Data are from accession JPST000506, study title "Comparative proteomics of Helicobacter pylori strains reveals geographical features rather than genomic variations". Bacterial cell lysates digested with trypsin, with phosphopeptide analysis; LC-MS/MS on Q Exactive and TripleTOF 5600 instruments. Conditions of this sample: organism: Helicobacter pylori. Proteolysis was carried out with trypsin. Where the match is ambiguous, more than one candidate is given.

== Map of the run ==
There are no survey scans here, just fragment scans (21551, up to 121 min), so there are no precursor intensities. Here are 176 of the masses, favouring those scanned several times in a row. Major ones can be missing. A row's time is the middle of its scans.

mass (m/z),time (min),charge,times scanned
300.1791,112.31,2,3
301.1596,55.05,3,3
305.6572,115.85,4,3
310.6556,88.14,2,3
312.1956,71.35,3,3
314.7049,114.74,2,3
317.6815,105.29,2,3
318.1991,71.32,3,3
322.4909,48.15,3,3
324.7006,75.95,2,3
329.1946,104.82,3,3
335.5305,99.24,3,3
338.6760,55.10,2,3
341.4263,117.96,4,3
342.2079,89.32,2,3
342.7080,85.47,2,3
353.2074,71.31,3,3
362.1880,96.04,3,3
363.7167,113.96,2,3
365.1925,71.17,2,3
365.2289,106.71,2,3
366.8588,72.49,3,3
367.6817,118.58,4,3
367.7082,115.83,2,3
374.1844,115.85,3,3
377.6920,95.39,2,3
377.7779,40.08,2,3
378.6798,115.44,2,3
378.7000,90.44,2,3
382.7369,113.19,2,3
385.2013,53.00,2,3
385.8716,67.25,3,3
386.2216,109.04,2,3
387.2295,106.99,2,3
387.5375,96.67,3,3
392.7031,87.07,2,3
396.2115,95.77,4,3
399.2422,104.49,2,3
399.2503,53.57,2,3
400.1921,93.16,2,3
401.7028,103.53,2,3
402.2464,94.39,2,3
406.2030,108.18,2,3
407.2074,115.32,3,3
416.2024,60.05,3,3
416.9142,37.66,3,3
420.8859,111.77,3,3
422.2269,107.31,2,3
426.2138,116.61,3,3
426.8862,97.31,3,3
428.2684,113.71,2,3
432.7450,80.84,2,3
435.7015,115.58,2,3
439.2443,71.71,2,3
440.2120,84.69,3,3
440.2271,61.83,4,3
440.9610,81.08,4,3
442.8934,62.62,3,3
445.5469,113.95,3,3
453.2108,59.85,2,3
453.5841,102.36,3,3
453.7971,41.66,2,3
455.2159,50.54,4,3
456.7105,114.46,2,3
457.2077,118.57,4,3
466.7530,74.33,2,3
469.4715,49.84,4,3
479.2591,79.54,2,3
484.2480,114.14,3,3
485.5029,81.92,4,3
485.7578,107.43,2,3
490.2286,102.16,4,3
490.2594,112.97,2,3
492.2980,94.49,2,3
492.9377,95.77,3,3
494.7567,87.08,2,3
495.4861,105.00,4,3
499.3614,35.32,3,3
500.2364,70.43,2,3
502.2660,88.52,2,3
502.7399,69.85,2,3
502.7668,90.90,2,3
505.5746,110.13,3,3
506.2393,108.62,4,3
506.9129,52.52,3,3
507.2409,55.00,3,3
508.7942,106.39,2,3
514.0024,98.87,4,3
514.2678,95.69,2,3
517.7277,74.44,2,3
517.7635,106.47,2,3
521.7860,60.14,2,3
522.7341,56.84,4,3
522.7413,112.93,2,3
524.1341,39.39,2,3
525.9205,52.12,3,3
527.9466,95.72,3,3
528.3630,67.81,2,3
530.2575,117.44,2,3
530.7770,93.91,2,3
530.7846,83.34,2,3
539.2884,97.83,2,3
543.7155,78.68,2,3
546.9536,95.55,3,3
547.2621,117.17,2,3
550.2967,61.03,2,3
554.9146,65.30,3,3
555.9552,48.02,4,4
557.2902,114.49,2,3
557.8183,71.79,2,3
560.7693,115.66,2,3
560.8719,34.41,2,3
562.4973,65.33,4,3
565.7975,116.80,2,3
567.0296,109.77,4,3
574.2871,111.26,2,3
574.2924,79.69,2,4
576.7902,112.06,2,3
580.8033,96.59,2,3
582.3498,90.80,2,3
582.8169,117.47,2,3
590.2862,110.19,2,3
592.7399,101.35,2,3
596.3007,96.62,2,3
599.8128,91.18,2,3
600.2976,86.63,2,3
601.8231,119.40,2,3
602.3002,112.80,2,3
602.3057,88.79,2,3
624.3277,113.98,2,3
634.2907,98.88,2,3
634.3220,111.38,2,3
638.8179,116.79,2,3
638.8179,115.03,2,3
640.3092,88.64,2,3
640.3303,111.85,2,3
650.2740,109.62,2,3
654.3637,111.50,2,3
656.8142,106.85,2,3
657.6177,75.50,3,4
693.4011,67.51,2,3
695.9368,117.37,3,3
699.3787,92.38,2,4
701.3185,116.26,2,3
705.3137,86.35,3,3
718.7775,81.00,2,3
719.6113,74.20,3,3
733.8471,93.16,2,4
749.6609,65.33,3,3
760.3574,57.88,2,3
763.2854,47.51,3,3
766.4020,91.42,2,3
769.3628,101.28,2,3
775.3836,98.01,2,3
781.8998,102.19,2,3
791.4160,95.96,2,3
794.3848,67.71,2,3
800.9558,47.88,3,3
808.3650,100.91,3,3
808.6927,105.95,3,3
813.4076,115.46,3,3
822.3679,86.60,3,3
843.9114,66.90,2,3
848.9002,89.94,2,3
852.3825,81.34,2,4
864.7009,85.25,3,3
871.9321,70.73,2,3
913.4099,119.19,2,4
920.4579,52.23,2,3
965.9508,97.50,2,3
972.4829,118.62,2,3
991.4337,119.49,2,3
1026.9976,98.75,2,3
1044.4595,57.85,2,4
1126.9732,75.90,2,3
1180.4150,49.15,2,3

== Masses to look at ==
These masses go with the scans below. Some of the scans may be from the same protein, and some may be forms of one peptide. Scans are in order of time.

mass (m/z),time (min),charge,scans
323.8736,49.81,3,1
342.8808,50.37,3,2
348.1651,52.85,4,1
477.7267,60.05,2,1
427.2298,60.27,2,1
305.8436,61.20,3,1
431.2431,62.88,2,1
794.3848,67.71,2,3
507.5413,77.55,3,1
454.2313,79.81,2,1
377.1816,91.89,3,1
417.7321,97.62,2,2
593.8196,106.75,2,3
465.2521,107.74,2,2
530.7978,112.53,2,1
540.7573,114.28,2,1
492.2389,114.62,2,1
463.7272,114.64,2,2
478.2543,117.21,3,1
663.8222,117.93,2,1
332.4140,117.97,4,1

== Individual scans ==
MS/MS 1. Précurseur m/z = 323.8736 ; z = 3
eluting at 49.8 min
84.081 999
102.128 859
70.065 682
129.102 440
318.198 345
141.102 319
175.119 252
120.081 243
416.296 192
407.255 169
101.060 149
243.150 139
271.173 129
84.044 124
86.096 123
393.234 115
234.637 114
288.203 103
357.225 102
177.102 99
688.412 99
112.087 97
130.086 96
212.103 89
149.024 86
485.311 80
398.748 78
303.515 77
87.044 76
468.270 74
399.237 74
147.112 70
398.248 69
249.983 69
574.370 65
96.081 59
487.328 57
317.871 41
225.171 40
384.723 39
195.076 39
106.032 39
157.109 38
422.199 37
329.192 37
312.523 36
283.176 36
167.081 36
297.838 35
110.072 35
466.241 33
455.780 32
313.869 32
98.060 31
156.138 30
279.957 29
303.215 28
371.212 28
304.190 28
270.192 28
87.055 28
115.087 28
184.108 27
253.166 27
Interpreted peaks:
175.119 y1
243.150 y4^2
407.255 y7^2
270.192 b2
357.225 b3
485.311 b4
398.248 b7^2
157.109 y1-H2O
371.212 y3-NH3
468.270 y4-NH3
234.637 y4-NH3^2
398.748 y7-NH3^2
253.166 b2-NH3
283.176 b5-NH3^2
317.871 prec-H2O^3
318.198 prec-NH3^3
70.065 imm(P)
84.081 imm(K-NH3)
86.096 imm(L/I)
112.087 imm(R-NH3)
What it could be: {"RLSKPGRR": 0.75, "none of these": 0.25}
Source protein: Small ribosomal subunit protein uS8 (rpsH, P66621), if the peptide is right

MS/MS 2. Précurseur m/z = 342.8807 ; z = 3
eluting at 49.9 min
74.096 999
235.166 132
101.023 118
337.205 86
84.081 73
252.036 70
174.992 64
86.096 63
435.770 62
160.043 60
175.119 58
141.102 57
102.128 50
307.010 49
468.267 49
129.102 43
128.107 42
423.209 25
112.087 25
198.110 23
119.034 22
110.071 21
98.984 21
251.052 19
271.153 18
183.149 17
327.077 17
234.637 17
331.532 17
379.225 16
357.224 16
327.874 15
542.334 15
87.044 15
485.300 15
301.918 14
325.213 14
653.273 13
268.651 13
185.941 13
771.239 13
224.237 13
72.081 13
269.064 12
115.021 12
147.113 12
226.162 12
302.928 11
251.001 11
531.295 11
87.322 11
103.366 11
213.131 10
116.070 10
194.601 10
Interpreted peaks:
175.119 y1
485.300 y4
379.225 y6^2
435.770 y7^2
357.224 b3
542.334 b4
468.267 y4-NH3
234.637 y4-NH3^2
337.205 prec-NH3^3
86.096 imm(L/I)
112.087 imm(R-NH3)
What it could be: {"RLSK[Carbamidomethyl]PGRR": 0.40, "none of these": 0.60}
Source protein: Small ribosomal subunit protein uS8 (rpsH, P66621), if the peptide is right

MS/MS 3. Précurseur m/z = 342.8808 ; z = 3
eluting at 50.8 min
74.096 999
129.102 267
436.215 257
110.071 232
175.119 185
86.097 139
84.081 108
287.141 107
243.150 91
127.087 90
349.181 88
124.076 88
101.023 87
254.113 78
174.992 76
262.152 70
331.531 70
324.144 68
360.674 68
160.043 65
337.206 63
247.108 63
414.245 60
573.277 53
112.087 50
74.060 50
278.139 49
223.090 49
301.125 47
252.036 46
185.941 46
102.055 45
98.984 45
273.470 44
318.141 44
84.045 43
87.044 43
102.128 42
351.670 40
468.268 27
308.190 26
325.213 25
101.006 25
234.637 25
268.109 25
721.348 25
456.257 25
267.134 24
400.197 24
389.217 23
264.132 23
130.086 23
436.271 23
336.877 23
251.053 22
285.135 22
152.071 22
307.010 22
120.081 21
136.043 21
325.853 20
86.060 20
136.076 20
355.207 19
Interpreted peaks:
175.119 y1
243.150 y4^2
414.245 b3
468.268 y4-NH3
234.637 y4-NH3^2
336.877 prec-H2O^3
337.206 prec-NH3^3
84.081 imm(K-NH3)
86.097 imm(L/I)
112.087 imm(R-NH3)
What it could be: {"[Carbamidomethyl]-RLSKPGRR": 0.30, "none of these": 0.70}
Source protein: Small ribosomal subunit protein uS8 (rpsH, P66621), if the peptide is right

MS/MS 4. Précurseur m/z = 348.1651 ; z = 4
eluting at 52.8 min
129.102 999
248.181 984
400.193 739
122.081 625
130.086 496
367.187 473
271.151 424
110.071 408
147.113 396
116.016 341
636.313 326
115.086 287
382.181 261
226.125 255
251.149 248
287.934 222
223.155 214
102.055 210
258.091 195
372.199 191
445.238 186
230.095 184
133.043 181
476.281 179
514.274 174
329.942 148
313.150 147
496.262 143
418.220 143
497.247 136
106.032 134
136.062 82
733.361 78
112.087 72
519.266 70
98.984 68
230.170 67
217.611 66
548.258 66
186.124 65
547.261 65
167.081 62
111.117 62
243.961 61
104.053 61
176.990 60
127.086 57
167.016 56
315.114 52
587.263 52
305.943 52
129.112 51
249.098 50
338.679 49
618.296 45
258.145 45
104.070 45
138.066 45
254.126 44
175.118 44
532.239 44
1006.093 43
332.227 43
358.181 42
Interpreted peaks:
147.113 y1
332.227 y3
476.281 y5
636.313 y6
733.361 y7
367.187 y7^2
271.151 b2
400.193 b3
497.247 b4
129.102 y1-H2O
130.086 y1-NH3
618.296 y6-H2O
358.181 y7-H2O^2
254.126 b2-NH3
382.181 b3-H2O
129.112 a1
372.199 a3
315.114 internal-PC[Carbamidomethyl]G
587.263 internal-PC[Carbamidomethyl]GSGK
102.055 imm(E)
112.087 imm(R-NH3)
133.043 imm(C(cam))
What it could be: {"RNEPC[Carbamidomethyl]PC[Carbamidomethyl]GSGKK": 0.99}
Source protein: a variant or close relative of Protein translocase subunit SecA (secA, O25475)

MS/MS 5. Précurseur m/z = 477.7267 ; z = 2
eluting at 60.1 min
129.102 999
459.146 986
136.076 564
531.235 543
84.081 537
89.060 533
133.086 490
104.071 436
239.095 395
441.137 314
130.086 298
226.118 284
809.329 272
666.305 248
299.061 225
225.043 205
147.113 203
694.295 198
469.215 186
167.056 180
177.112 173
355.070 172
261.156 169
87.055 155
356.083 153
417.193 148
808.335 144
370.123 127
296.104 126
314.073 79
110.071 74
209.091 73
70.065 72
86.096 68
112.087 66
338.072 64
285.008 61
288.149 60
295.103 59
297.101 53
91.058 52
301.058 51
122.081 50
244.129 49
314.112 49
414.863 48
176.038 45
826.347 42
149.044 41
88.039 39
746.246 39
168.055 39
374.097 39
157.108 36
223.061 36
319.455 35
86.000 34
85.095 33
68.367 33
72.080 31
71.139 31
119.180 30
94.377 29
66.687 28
Interpreted peaks:
147.113 y1
261.156 y2
288.149 b2
417.193 b3
531.235 b4
694.295 b5
808.335 b6
129.102 y1-H2O
130.086 y1-NH3
244.129 y2-NH3
666.305 a5
469.215 prec-NH3^2
84.081 imm(K-NH3)
87.055 imm(N)
112.087 imm(R-NH3)
136.076 imm(Y)
What it could be: {"RMENYNK": 0.98}
Source protein: Protein translocase subunit SecA (secA, O25475)

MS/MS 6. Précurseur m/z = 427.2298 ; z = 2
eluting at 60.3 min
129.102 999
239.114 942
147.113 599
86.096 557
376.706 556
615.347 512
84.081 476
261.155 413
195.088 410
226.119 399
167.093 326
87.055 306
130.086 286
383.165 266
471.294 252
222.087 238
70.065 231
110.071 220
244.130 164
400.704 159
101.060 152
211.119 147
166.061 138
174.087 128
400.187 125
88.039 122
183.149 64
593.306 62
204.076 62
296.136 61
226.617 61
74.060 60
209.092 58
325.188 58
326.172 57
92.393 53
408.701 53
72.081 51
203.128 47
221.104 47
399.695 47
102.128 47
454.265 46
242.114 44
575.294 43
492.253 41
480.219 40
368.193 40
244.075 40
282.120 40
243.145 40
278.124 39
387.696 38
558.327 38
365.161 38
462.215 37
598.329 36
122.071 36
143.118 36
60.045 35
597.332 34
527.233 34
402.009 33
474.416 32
Interpreted peaks:
147.113 y1
261.155 y2
471.294 y4
558.327 y5
615.347 y6
376.706 y7^2
239.114 b2
296.136 b3
383.165 b4
480.219 b5
593.306 b6
129.102 y1-H2O
130.086 y1-NH3
243.145 y2-H2O
244.130 y2-NH3
454.265 y4-NH3
597.332 y6-H2O
368.193 y7-NH3^2
221.104 b2-H2O
278.124 b3-H2O
365.161 b4-H2O
462.215 b5-H2O
575.294 b6-H2O
74.060 a1
211.119 a2
167.093 internal-HG-CO
195.088 internal-HG
242.114 internal-GSP
282.120 internal-HGS
325.188 internal-PLN
60.045 imm(S)
70.065 imm(P)
84.081 imm(K-NH3)
86.096 imm(L/I)
87.055 imm(N)
110.071 imm(H)
What it could be: {"THGSPLNK": 0.99}
Source protein: Transketolase (tkt, A0AAE7DTL5)

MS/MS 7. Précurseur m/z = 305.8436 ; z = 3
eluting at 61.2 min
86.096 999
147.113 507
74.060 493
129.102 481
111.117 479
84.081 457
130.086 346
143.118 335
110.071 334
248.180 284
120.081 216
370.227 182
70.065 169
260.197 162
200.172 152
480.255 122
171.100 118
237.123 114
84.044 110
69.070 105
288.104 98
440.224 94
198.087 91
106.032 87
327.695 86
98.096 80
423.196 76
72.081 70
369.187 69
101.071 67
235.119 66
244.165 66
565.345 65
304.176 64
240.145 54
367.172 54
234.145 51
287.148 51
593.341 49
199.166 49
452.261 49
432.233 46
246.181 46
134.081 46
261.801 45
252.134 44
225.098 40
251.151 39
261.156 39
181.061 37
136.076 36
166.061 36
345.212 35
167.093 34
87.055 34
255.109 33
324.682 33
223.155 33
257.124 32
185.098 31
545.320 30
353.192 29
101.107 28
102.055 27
Interpreted peaks:
147.113 y1
74.060 y1^2
234.145 y2
304.176 b2
432.233 b3
545.320 b4
129.102 y1-H2O
130.086 y1-NH3
353.192 y3-H2O
287.148 b2-NH3
84.044 imm(Q-NH3)
84.081 imm(K-NH3)
86.096 imm(L/I)
101.071 imm(Q)
101.107 imm(K)
110.071 imm(H)
120.081 imm(F)
What it could be: {"FRQLHSK": 0.60, "none of these": 0.40}
Source protein: Transketolase (tkt, A0AAE7DTL5), if the peptide is right

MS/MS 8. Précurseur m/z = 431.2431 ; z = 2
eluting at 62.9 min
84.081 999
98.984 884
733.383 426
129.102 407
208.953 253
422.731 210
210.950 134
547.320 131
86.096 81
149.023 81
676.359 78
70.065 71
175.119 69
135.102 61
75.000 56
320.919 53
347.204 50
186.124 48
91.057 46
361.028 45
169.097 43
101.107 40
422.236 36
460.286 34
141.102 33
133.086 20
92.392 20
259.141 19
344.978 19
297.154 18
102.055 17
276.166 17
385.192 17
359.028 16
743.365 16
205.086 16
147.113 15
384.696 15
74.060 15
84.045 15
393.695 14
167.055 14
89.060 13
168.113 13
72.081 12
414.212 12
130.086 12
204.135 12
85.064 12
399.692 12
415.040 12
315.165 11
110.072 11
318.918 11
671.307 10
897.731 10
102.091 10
Interpreted peaks:
175.119 y1
276.166 y2
347.204 y3
460.286 y4
547.320 y5
676.359 y6
733.383 y7
186.124 b2
315.165 b3
259.141 y2-NH3
168.113 b2-H2O
169.097 b2-NH3
297.154 b3-H2O
101.107 a1
422.236 prec-H2O^2
422.731 prec-NH3^2
74.060 imm(T)
84.045 imm(E-H2O)
84.081 imm(K-NH3)
86.096 imm(L/I)
102.055 imm(E)
What it could be: {"KGESLATR": 0.99}
Source protein: Transketolase (tkt, A0AAE7DTL5)

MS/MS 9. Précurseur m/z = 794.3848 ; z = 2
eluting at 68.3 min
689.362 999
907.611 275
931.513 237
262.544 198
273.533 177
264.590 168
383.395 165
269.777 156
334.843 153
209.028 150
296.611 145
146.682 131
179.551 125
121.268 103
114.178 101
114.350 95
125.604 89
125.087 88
Interpreted peaks: none made
What it could be: no peptide assigned

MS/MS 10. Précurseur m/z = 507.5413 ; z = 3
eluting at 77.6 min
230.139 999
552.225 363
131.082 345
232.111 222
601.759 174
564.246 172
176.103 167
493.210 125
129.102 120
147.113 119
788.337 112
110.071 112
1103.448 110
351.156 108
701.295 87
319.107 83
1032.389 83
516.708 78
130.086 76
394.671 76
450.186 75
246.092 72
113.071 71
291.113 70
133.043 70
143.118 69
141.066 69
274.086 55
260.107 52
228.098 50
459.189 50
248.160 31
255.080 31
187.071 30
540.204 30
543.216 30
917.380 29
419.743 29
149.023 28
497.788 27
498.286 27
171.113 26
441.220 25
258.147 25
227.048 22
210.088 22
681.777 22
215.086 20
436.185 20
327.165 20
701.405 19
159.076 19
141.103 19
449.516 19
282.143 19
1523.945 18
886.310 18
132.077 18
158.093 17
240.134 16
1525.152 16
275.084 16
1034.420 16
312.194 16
Interpreted peaks:
147.113 y1
436.185 y3
493.210 y4
564.246 y5
351.156 y6^2
788.337 y7
394.671 y7^2
917.380 y8
459.189 y8^2
516.708 y9^2
1103.448 y10
552.225 y10^2
601.759 y11^2
681.777 y12^2
159.076 b1
319.107 b2
543.216 b10^2
129.102 y1-H2O
130.086 y1-NH3
258.147 y2-H2O
450.186 y8-H2O^2
131.082 a1
291.113 a2
143.118 internal-VA-CO
171.113 internal-VA
187.071 internal-AD
232.111 internal-C[Carbamidomethyl]V-CO
260.107 internal-C[Carbamidomethyl]V
110.071 imm(H)
133.043 imm(C(cam))
What it could be: {"[Carbamidomethyl]-TC[Carbamidomethyl]VADESHAGC[Carbamidomethyl]EK": 0.80, "none of these": 0.20}
Source protein: Albumin (ALB, P02769, Bos taurus), a common contaminant, if the peptide is right

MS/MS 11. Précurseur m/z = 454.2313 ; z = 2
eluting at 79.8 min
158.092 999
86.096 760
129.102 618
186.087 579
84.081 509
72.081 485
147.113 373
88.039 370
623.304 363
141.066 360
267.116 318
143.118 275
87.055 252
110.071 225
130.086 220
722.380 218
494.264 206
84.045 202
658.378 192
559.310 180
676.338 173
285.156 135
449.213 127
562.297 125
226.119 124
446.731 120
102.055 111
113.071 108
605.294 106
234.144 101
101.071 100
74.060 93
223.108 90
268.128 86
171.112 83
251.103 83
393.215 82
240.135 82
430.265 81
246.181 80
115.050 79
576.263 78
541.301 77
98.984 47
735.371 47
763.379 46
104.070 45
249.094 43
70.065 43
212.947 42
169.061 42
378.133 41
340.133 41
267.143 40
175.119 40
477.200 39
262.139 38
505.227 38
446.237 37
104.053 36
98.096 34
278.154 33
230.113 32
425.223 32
Interpreted peaks:
147.113 y1
246.181 y2
393.215 y3
494.264 y4
623.304 y5
722.380 y6
186.087 b2
285.156 b3
129.102 y1-H2O
130.086 y1-NH3
430.265 y4-CH4SO
559.310 y5-CH4SO
605.294 y5-H2O
658.378 y6-CH4SO
169.061 b2-NH3
267.143 b3-H2O
268.128 b3-NH3
87.055 a1
158.092 a2
378.133 internal-ETM[Oxidation]
477.200 internal-VETM[Oxidation]
72.081 imm(V)
74.060 imm(T)
84.045 imm(E-H2O)
84.081 imm(K-NH3)
102.055 imm(E)
104.053 imm(M)
What it could be: {"NAVETM[Oxidation]VK": 0.99}
Source protein: 7-alpha-hydroxysteroid dehydrogenase (fabL, A0A0B2E5V3)

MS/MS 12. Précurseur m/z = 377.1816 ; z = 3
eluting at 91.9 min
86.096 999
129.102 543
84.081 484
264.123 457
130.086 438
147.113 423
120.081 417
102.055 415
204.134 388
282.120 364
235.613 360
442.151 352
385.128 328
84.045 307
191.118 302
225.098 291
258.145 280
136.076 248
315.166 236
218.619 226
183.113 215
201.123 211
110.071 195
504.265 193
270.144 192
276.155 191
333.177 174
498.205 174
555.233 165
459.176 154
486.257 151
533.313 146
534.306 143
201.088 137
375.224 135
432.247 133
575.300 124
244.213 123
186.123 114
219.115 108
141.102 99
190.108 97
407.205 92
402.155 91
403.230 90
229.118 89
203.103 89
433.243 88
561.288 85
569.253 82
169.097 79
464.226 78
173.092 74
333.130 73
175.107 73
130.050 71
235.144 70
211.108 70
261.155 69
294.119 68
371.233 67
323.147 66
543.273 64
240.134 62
Interpreted peaks:
147.113 y1
276.155 y2
375.224 y3
504.265 y4
575.300 y5
282.120 b2
442.151 b3
555.233 b4
129.102 y1-H2O
130.086 y1-NH3
258.145 y2-H2O
486.257 y4-H2O
84.045 imm(E-H2O)
84.081 imm(K-NH3)
86.096 imm(L/I)
102.055 imm(E)
110.071 imm(H)
What it could be: {"[Carbamidomethyl]-SHC[Carbamidomethyl]IAEVEK": 0.50, "SH[Carbamidomethyl]C[Carbamidomethyl]IAEVEK": 0.25, "none of these": 0.25}
Source protein: Albumin (ALB, P02769, Bos taurus), a common contaminant, if the peptide is right

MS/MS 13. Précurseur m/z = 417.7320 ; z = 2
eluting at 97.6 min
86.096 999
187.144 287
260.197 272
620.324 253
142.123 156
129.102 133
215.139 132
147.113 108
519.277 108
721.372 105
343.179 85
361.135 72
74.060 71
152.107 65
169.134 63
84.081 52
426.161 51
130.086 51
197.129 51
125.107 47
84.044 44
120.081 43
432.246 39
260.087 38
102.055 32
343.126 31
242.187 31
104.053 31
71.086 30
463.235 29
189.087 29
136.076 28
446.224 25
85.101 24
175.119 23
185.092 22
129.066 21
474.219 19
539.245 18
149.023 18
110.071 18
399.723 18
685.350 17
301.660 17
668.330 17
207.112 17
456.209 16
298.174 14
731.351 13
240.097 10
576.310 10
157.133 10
Interpreted peaks:
147.113 y1
260.197 y2
432.246 y4
519.277 y5
620.324 y6
721.372 y7
215.139 b2
129.102 y1-H2O
130.086 y1-NH3
242.187 y2-H2O
301.660 y6-H2O^2
197.129 b2-H2O
298.174 b3-H2O
187.144 a2
189.087 internal-TS
260.087 internal-SGD
361.135 internal-TSGD
74.060 imm(T)
84.081 imm(K-NH3)
86.096 imm(L/I)
What it could be: {"LTTSGDLK": 0.98}
Source protein: Bifunctional enzyme IspD/IspF (ispDF, A0A7K1NYU4)

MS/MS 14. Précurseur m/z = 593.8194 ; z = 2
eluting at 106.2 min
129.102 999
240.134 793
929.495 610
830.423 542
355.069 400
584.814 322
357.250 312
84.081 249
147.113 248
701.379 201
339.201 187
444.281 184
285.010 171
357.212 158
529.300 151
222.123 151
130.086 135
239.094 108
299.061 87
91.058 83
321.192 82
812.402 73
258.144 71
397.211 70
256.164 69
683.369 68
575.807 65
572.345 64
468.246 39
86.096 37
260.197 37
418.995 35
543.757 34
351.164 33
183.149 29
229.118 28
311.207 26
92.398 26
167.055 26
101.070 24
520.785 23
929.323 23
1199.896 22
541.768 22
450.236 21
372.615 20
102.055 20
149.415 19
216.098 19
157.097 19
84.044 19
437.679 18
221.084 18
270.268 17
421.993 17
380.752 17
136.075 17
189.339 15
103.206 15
Interpreted peaks:
147.113 y1
260.197 y2
357.250 y3
444.281 y4
572.345 y5
701.379 y6
830.423 y7
929.495 y8
529.300 y9^2
258.144 b2
357.212 b3
129.102 y1-H2O
130.086 y1-NH3
683.369 y6-H2O
812.402 y7-H2O
520.785 y9-NH3^2
240.134 b2-H2O
339.201 b3-H2O
468.246 b4-H2O
102.055 a1
584.814 prec-H2O^2
216.098 internal-QS
229.118 internal-VE
84.044 imm(E-H2O)
84.081 imm(K-NH3)
86.096 imm(L/I)
101.070 imm(Q)
What it could be: {"EKVEEQSPLK": 0.99}
Source protein: 7-alpha-hydroxysteroid dehydrogenase (fabL, A0A0B2E5V3)

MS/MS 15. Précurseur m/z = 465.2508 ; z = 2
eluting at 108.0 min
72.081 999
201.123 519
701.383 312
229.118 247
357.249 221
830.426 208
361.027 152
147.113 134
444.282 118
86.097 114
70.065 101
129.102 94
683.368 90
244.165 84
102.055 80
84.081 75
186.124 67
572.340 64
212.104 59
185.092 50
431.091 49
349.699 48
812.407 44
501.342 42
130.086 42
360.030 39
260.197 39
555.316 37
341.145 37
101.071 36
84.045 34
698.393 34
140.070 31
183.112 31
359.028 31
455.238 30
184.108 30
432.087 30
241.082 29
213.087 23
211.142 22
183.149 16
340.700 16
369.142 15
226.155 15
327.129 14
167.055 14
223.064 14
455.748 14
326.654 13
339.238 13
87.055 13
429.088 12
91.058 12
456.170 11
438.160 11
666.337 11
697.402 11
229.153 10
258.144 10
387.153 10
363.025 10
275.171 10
Against scan 14, this peptide measures about 257.14 Da lighter. Recurring here: that scan's y1, y2, y3, y4, y5, y6 and y7.
Interpreted peaks:
147.113 y1
260.197 y2
357.249 y3
444.282 y4
572.340 y5
701.383 y6
830.426 y7
229.118 b2
129.102 y1-H2O
130.086 y1-NH3
339.238 y3-H2O
555.316 y5-NH3
683.368 y6-H2O
201.123 a2
183.149 internal-PL-CO
185.092 internal-SP
211.142 internal-PL
369.142 internal-EEQ-H2O
387.153 internal-EEQ
70.065 imm(P)
72.081 imm(V)
84.045 imm(E-H2O)
84.081 imm(K-NH3)
86.097 imm(L/I)
101.071 imm(Q)
102.055 imm(E)
What it could be: {"VEEQSPLK": 0.99}
Source protein: 7-alpha-hydroxysteroid dehydrogenase (fabL, A0A0B2E5V3)

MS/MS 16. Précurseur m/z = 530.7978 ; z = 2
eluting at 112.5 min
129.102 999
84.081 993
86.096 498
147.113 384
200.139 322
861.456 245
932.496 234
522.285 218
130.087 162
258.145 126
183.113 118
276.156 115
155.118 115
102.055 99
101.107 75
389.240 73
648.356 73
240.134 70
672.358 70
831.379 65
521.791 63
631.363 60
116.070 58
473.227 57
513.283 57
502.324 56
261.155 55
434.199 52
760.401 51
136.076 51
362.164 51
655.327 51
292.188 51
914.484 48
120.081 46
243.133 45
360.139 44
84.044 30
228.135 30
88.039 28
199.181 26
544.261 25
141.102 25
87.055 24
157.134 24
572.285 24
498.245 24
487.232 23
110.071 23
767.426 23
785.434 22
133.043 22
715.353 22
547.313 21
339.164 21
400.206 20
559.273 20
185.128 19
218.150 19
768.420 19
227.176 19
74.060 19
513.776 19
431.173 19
Interpreted peaks:
147.113 y1
276.156 y2
389.240 y3
502.324 y4
631.363 y5
760.401 y6
861.456 y7
932.496 y8
200.139 b2
559.273 b5
672.358 b6
785.434 b7
914.484 b8
129.102 y1-H2O
130.087 y1-NH3
258.145 y2-H2O
183.113 b2-NH3
655.327 b6-NH3
767.426 b7-H2O
768.420 b7-NH3
101.107 a1
521.791 prec-H2O^2
522.285 prec-NH3^2
199.181 internal-LL-CO
227.176 internal-LL
243.133 internal-EL
360.139 internal-TEE
473.227 internal-TEEL
74.060 imm(T)
84.044 imm(E-H2O)
84.081 imm(K-NH3)
86.096 imm(L/I)
102.055 imm(E)
What it could be: {"KATEELLEK": 0.99}
Source protein: Glycosyltransferase family 9 protein (HGK51_06140, A0ABD7CEE0)

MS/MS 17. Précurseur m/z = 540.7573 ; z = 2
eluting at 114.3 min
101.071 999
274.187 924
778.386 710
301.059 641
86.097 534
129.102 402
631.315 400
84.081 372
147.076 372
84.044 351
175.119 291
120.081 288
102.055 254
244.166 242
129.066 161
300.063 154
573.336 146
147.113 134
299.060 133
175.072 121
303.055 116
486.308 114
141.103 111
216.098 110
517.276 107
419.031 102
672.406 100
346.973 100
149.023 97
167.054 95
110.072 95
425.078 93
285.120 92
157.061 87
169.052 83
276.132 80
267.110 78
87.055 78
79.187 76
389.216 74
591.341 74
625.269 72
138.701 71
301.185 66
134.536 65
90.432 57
Interpreted peaks:
175.119 y1
274.187 y2
389.216 y3
517.276 y4
631.315 y5
778.386 y6
175.072 b2
157.061 b2-H2O
285.120 b3-H2O
147.076 a2
84.044 imm(Q-NH3)
87.055 imm(N)
101.071 imm(Q)
120.081 imm(F)
What it could be: {"SSQFNQDVR": 0.99}
Source protein: Sodium:proton antiporter (BB468_05505, A0A293ULL6)

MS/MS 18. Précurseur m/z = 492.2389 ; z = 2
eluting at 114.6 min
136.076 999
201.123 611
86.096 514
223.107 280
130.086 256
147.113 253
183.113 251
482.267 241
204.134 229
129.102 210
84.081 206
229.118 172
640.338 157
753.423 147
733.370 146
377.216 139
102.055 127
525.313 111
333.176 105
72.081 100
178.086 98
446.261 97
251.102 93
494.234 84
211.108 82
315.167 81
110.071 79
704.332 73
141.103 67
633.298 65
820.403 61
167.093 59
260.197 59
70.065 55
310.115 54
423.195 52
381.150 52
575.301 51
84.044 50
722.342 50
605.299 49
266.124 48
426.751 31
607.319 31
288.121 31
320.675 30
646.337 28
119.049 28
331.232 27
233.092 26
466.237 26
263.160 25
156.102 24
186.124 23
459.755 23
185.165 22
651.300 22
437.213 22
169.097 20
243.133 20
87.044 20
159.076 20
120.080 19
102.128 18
Interpreted peaks:
147.113 y1
333.176 y2
446.261 y3
575.301 y4
646.337 y5
733.370 y6
820.403 y7
251.102 b2
651.300 b6
129.102 y1-H2O
130.086 y1-NH3
315.167 y2-H2O
233.092 b2-H2O
223.107 a2
159.076 internal-SA
243.133 internal-EL
288.121 internal-SAE
84.044 imm(E-H2O)
84.081 imm(K-NH3)
86.096 imm(L/I)
102.055 imm(E)
136.076 imm(Y)
What it could be: {"YSSAELE[Carbamidomethyl]K": 0.75, "none of these": 0.25}
Source protein: S-adenosylmethionine synthase (metK, P56460), if the peptide is right

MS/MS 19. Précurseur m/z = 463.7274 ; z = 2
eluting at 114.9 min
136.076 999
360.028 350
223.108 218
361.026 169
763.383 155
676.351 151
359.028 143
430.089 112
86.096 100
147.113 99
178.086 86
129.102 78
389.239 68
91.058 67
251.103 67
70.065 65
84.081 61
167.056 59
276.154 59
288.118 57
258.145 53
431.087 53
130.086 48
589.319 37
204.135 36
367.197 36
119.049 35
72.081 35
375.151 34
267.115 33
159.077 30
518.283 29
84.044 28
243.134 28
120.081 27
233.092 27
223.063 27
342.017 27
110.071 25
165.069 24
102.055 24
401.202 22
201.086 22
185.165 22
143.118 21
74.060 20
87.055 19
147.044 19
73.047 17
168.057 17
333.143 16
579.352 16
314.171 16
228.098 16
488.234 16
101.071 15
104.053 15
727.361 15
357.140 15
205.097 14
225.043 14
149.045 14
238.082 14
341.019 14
Interpreted peaks:
147.113 y1
276.154 y2
389.239 y3
518.283 y4
589.319 y5
676.351 y6
763.383 y7
251.103 b2
129.102 y1-H2O
130.086 y1-NH3
258.145 y2-H2O
233.092 b2-H2O
223.108 a2
159.077 internal-SA
201.086 internal-AE
243.134 internal-EL
288.118 internal-SAE
314.171 internal-AEL
375.151 internal-SSAE
401.202 internal-SAEL
84.044 imm(E-H2O)
84.081 imm(K-NH3)
86.096 imm(L/I)
102.055 imm(E)
136.076 imm(Y)
What it could be: {"YSSAELEK": 0.99}
Source protein: S-adenosylmethionine synthase (metK, P56460)

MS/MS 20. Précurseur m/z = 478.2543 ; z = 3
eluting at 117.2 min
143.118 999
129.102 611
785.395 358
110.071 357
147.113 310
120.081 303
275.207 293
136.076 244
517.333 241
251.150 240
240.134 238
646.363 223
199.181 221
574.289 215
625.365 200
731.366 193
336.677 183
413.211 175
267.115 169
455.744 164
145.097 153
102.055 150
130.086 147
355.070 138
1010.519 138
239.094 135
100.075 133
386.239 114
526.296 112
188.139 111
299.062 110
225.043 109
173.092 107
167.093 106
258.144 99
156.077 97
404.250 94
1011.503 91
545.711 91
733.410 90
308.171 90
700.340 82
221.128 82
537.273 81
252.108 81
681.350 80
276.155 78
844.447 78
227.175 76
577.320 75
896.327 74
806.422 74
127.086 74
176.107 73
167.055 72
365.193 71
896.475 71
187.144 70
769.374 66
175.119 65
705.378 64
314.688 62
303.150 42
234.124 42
Interpreted peaks:
147.113 y1
275.207 y2
404.250 y3
517.333 y4
733.410 y6
896.475 y7
1010.519 y8
574.289 y9^2
681.350 y11^2
173.092 b2
537.273 b5
700.340 b6
129.102 y1-H2O
130.086 y1-NH3
386.239 y3-H2O
314.688 y5-H2O^2
145.097 a2
365.193 internal-LHN
102.055 imm(E)
110.071 imm(H)
136.076 imm(Y)
What it could be: {"ATLHNYSEIEKK": 0.99}
Source protein: DNA ligase (ligA, O25336)

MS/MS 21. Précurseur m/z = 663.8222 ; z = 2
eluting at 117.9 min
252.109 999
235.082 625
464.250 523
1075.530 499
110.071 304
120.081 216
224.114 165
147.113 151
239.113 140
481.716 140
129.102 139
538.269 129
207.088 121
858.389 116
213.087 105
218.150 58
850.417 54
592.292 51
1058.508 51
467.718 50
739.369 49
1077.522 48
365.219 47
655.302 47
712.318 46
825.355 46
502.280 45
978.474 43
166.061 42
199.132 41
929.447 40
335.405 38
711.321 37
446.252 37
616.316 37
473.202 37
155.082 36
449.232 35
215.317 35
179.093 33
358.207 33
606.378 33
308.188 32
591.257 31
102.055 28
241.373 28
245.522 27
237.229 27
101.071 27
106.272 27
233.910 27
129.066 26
Interpreted peaks:
147.113 y1
218.150 y2
365.219 y3
502.280 y4
616.316 y5
850.417 y7
978.474 y8
1075.530 y9
538.269 y9^2
252.109 b2
711.321 b6
825.355 b7
481.716 b8^2
129.102 y1-H2O
1058.508 y9-NH3
235.082 b2-NH3
473.202 b8-NH3^2
224.114 a2
655.302 prec-NH3^2
101.071 imm(Q)
110.071 imm(H)
120.081 imm(F)
What it could be: {"NHPQFSNHFAK": 0.99}
Source protein: Carbonic anhydrase (BB451_00385, A0AB73RQD8)

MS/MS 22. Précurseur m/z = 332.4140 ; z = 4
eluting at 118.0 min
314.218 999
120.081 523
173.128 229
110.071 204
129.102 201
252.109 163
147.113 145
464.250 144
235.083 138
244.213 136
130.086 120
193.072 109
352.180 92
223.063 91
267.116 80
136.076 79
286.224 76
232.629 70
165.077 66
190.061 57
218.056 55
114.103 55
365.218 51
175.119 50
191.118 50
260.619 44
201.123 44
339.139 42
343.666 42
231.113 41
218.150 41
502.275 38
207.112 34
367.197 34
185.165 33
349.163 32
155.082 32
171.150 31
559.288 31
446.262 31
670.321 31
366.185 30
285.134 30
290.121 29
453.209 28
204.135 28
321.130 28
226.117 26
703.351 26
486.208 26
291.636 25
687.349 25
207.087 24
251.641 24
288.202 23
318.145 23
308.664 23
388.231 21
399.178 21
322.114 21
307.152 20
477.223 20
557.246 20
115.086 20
The same neutral mass as scan 21, at another charge and at about the same time. Recurring here: scan 21's b2, y1, y2, y3 and y4.
Interpreted peaks:
147.113 y1
218.150 y2
365.218 y3
502.275 y4
251.641 y4^2
308.664 y5^2
703.351 y6
352.180 y6^2
252.109 b2
349.163 b3
477.223 b4
129.102 y1-H2O
130.086 y1-NH3
201.123 y2-NH3
343.666 y6-NH3^2
235.083 b2-NH3
321.130 internal-SNH-H2O
339.139 internal-SNH
399.178 internal-NHF
486.208 internal-FSNH
110.071 imm(H)
120.081 imm(F)
What it could be: {"NHPQFSNHFAK": 0.99}
Source protein: Carbonic anhydrase (BB451_00385, A0AB73RQD8)

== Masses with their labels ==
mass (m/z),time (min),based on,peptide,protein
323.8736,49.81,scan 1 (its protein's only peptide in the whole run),RLSKPGRR (uncertain),"rpsH, if the peptide is right (rests on one peptide)"
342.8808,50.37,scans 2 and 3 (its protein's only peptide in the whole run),RLSK[Carbamidomethyl]PGRR (only a guess),"rpsH, if the peptide is right (rests on one peptide)"
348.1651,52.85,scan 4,RNEPC[Carbamidomethyl]PC[Carbamidomethyl]GSGKK,a variant or close relative of secA
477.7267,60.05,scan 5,RMENYNK,secA
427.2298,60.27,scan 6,THGSPLNK,tkt
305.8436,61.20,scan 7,FRQLHSK (uncertain),"tkt, if the peptide is right"
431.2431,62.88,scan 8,KGESLATR,tkt
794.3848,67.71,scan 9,unknown,-
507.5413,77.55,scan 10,[Carbamidomethyl]-TC[Carbamidomethyl]VADESHAGC[Carbamidomethyl]EK (uncertain),"ALB of Bos taurus, a contaminant, if the peptide is right"
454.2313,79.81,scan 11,NAVETM[Oxidation]VK,fabL
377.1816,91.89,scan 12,[Carbamidomethyl]-SHC[Carbamidomethyl]IAEVEK (only a guess),"ALB of Bos taurus, a contaminant, if the peptide is right"
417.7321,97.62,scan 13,LTTSGDLK,ispDF
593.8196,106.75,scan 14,EKVEEQSPLK,fabL
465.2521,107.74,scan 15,VEEQSPLK,fabL
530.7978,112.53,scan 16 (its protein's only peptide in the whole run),KATEELLEK,Glycosyltransferase family 9 protein (A0ABD7CEE0) (rests on one peptide)
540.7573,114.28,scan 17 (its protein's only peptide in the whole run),SSQFNQDVR,Sodium:proton antiporter (A0A293ULL6) (rests on one peptide)
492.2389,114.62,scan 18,YSSAELE[Carbamidomethyl]K (uncertain),"metK, if the peptide is right"
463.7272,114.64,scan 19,YSSAELEK,metK
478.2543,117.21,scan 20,ATLHNYSEIEKK,ligA
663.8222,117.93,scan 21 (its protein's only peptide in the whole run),NHPQFSNHFAK,Carbonic anhydrase (A0AB73RQD8) (rests on one peptide)
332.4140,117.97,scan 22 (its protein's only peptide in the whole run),NHPQFSNHFAK,Carbonic anhydrase (A0AB73RQD8) (rests on one peptide)

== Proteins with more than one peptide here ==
- Scans 4 and 5: 2 peptides of Protein translocase subunit SecA (secA, O25475) or of its close relatives.
- Scans 6 and 8: 2 peptides of Transketolase (tkt, A0AAE7DTL5). These scans cover residues 261-268 and 340-347 of its 641 residues. Scan 7 may belong here too.
- Scans 11, 14 and 15: 3 peptides of 7-alpha-hydroxysteroid dehydrogenase (fabL, A0A0B2E5V3). These scans cover residues 171-178 and 215-224 of its 262 residues.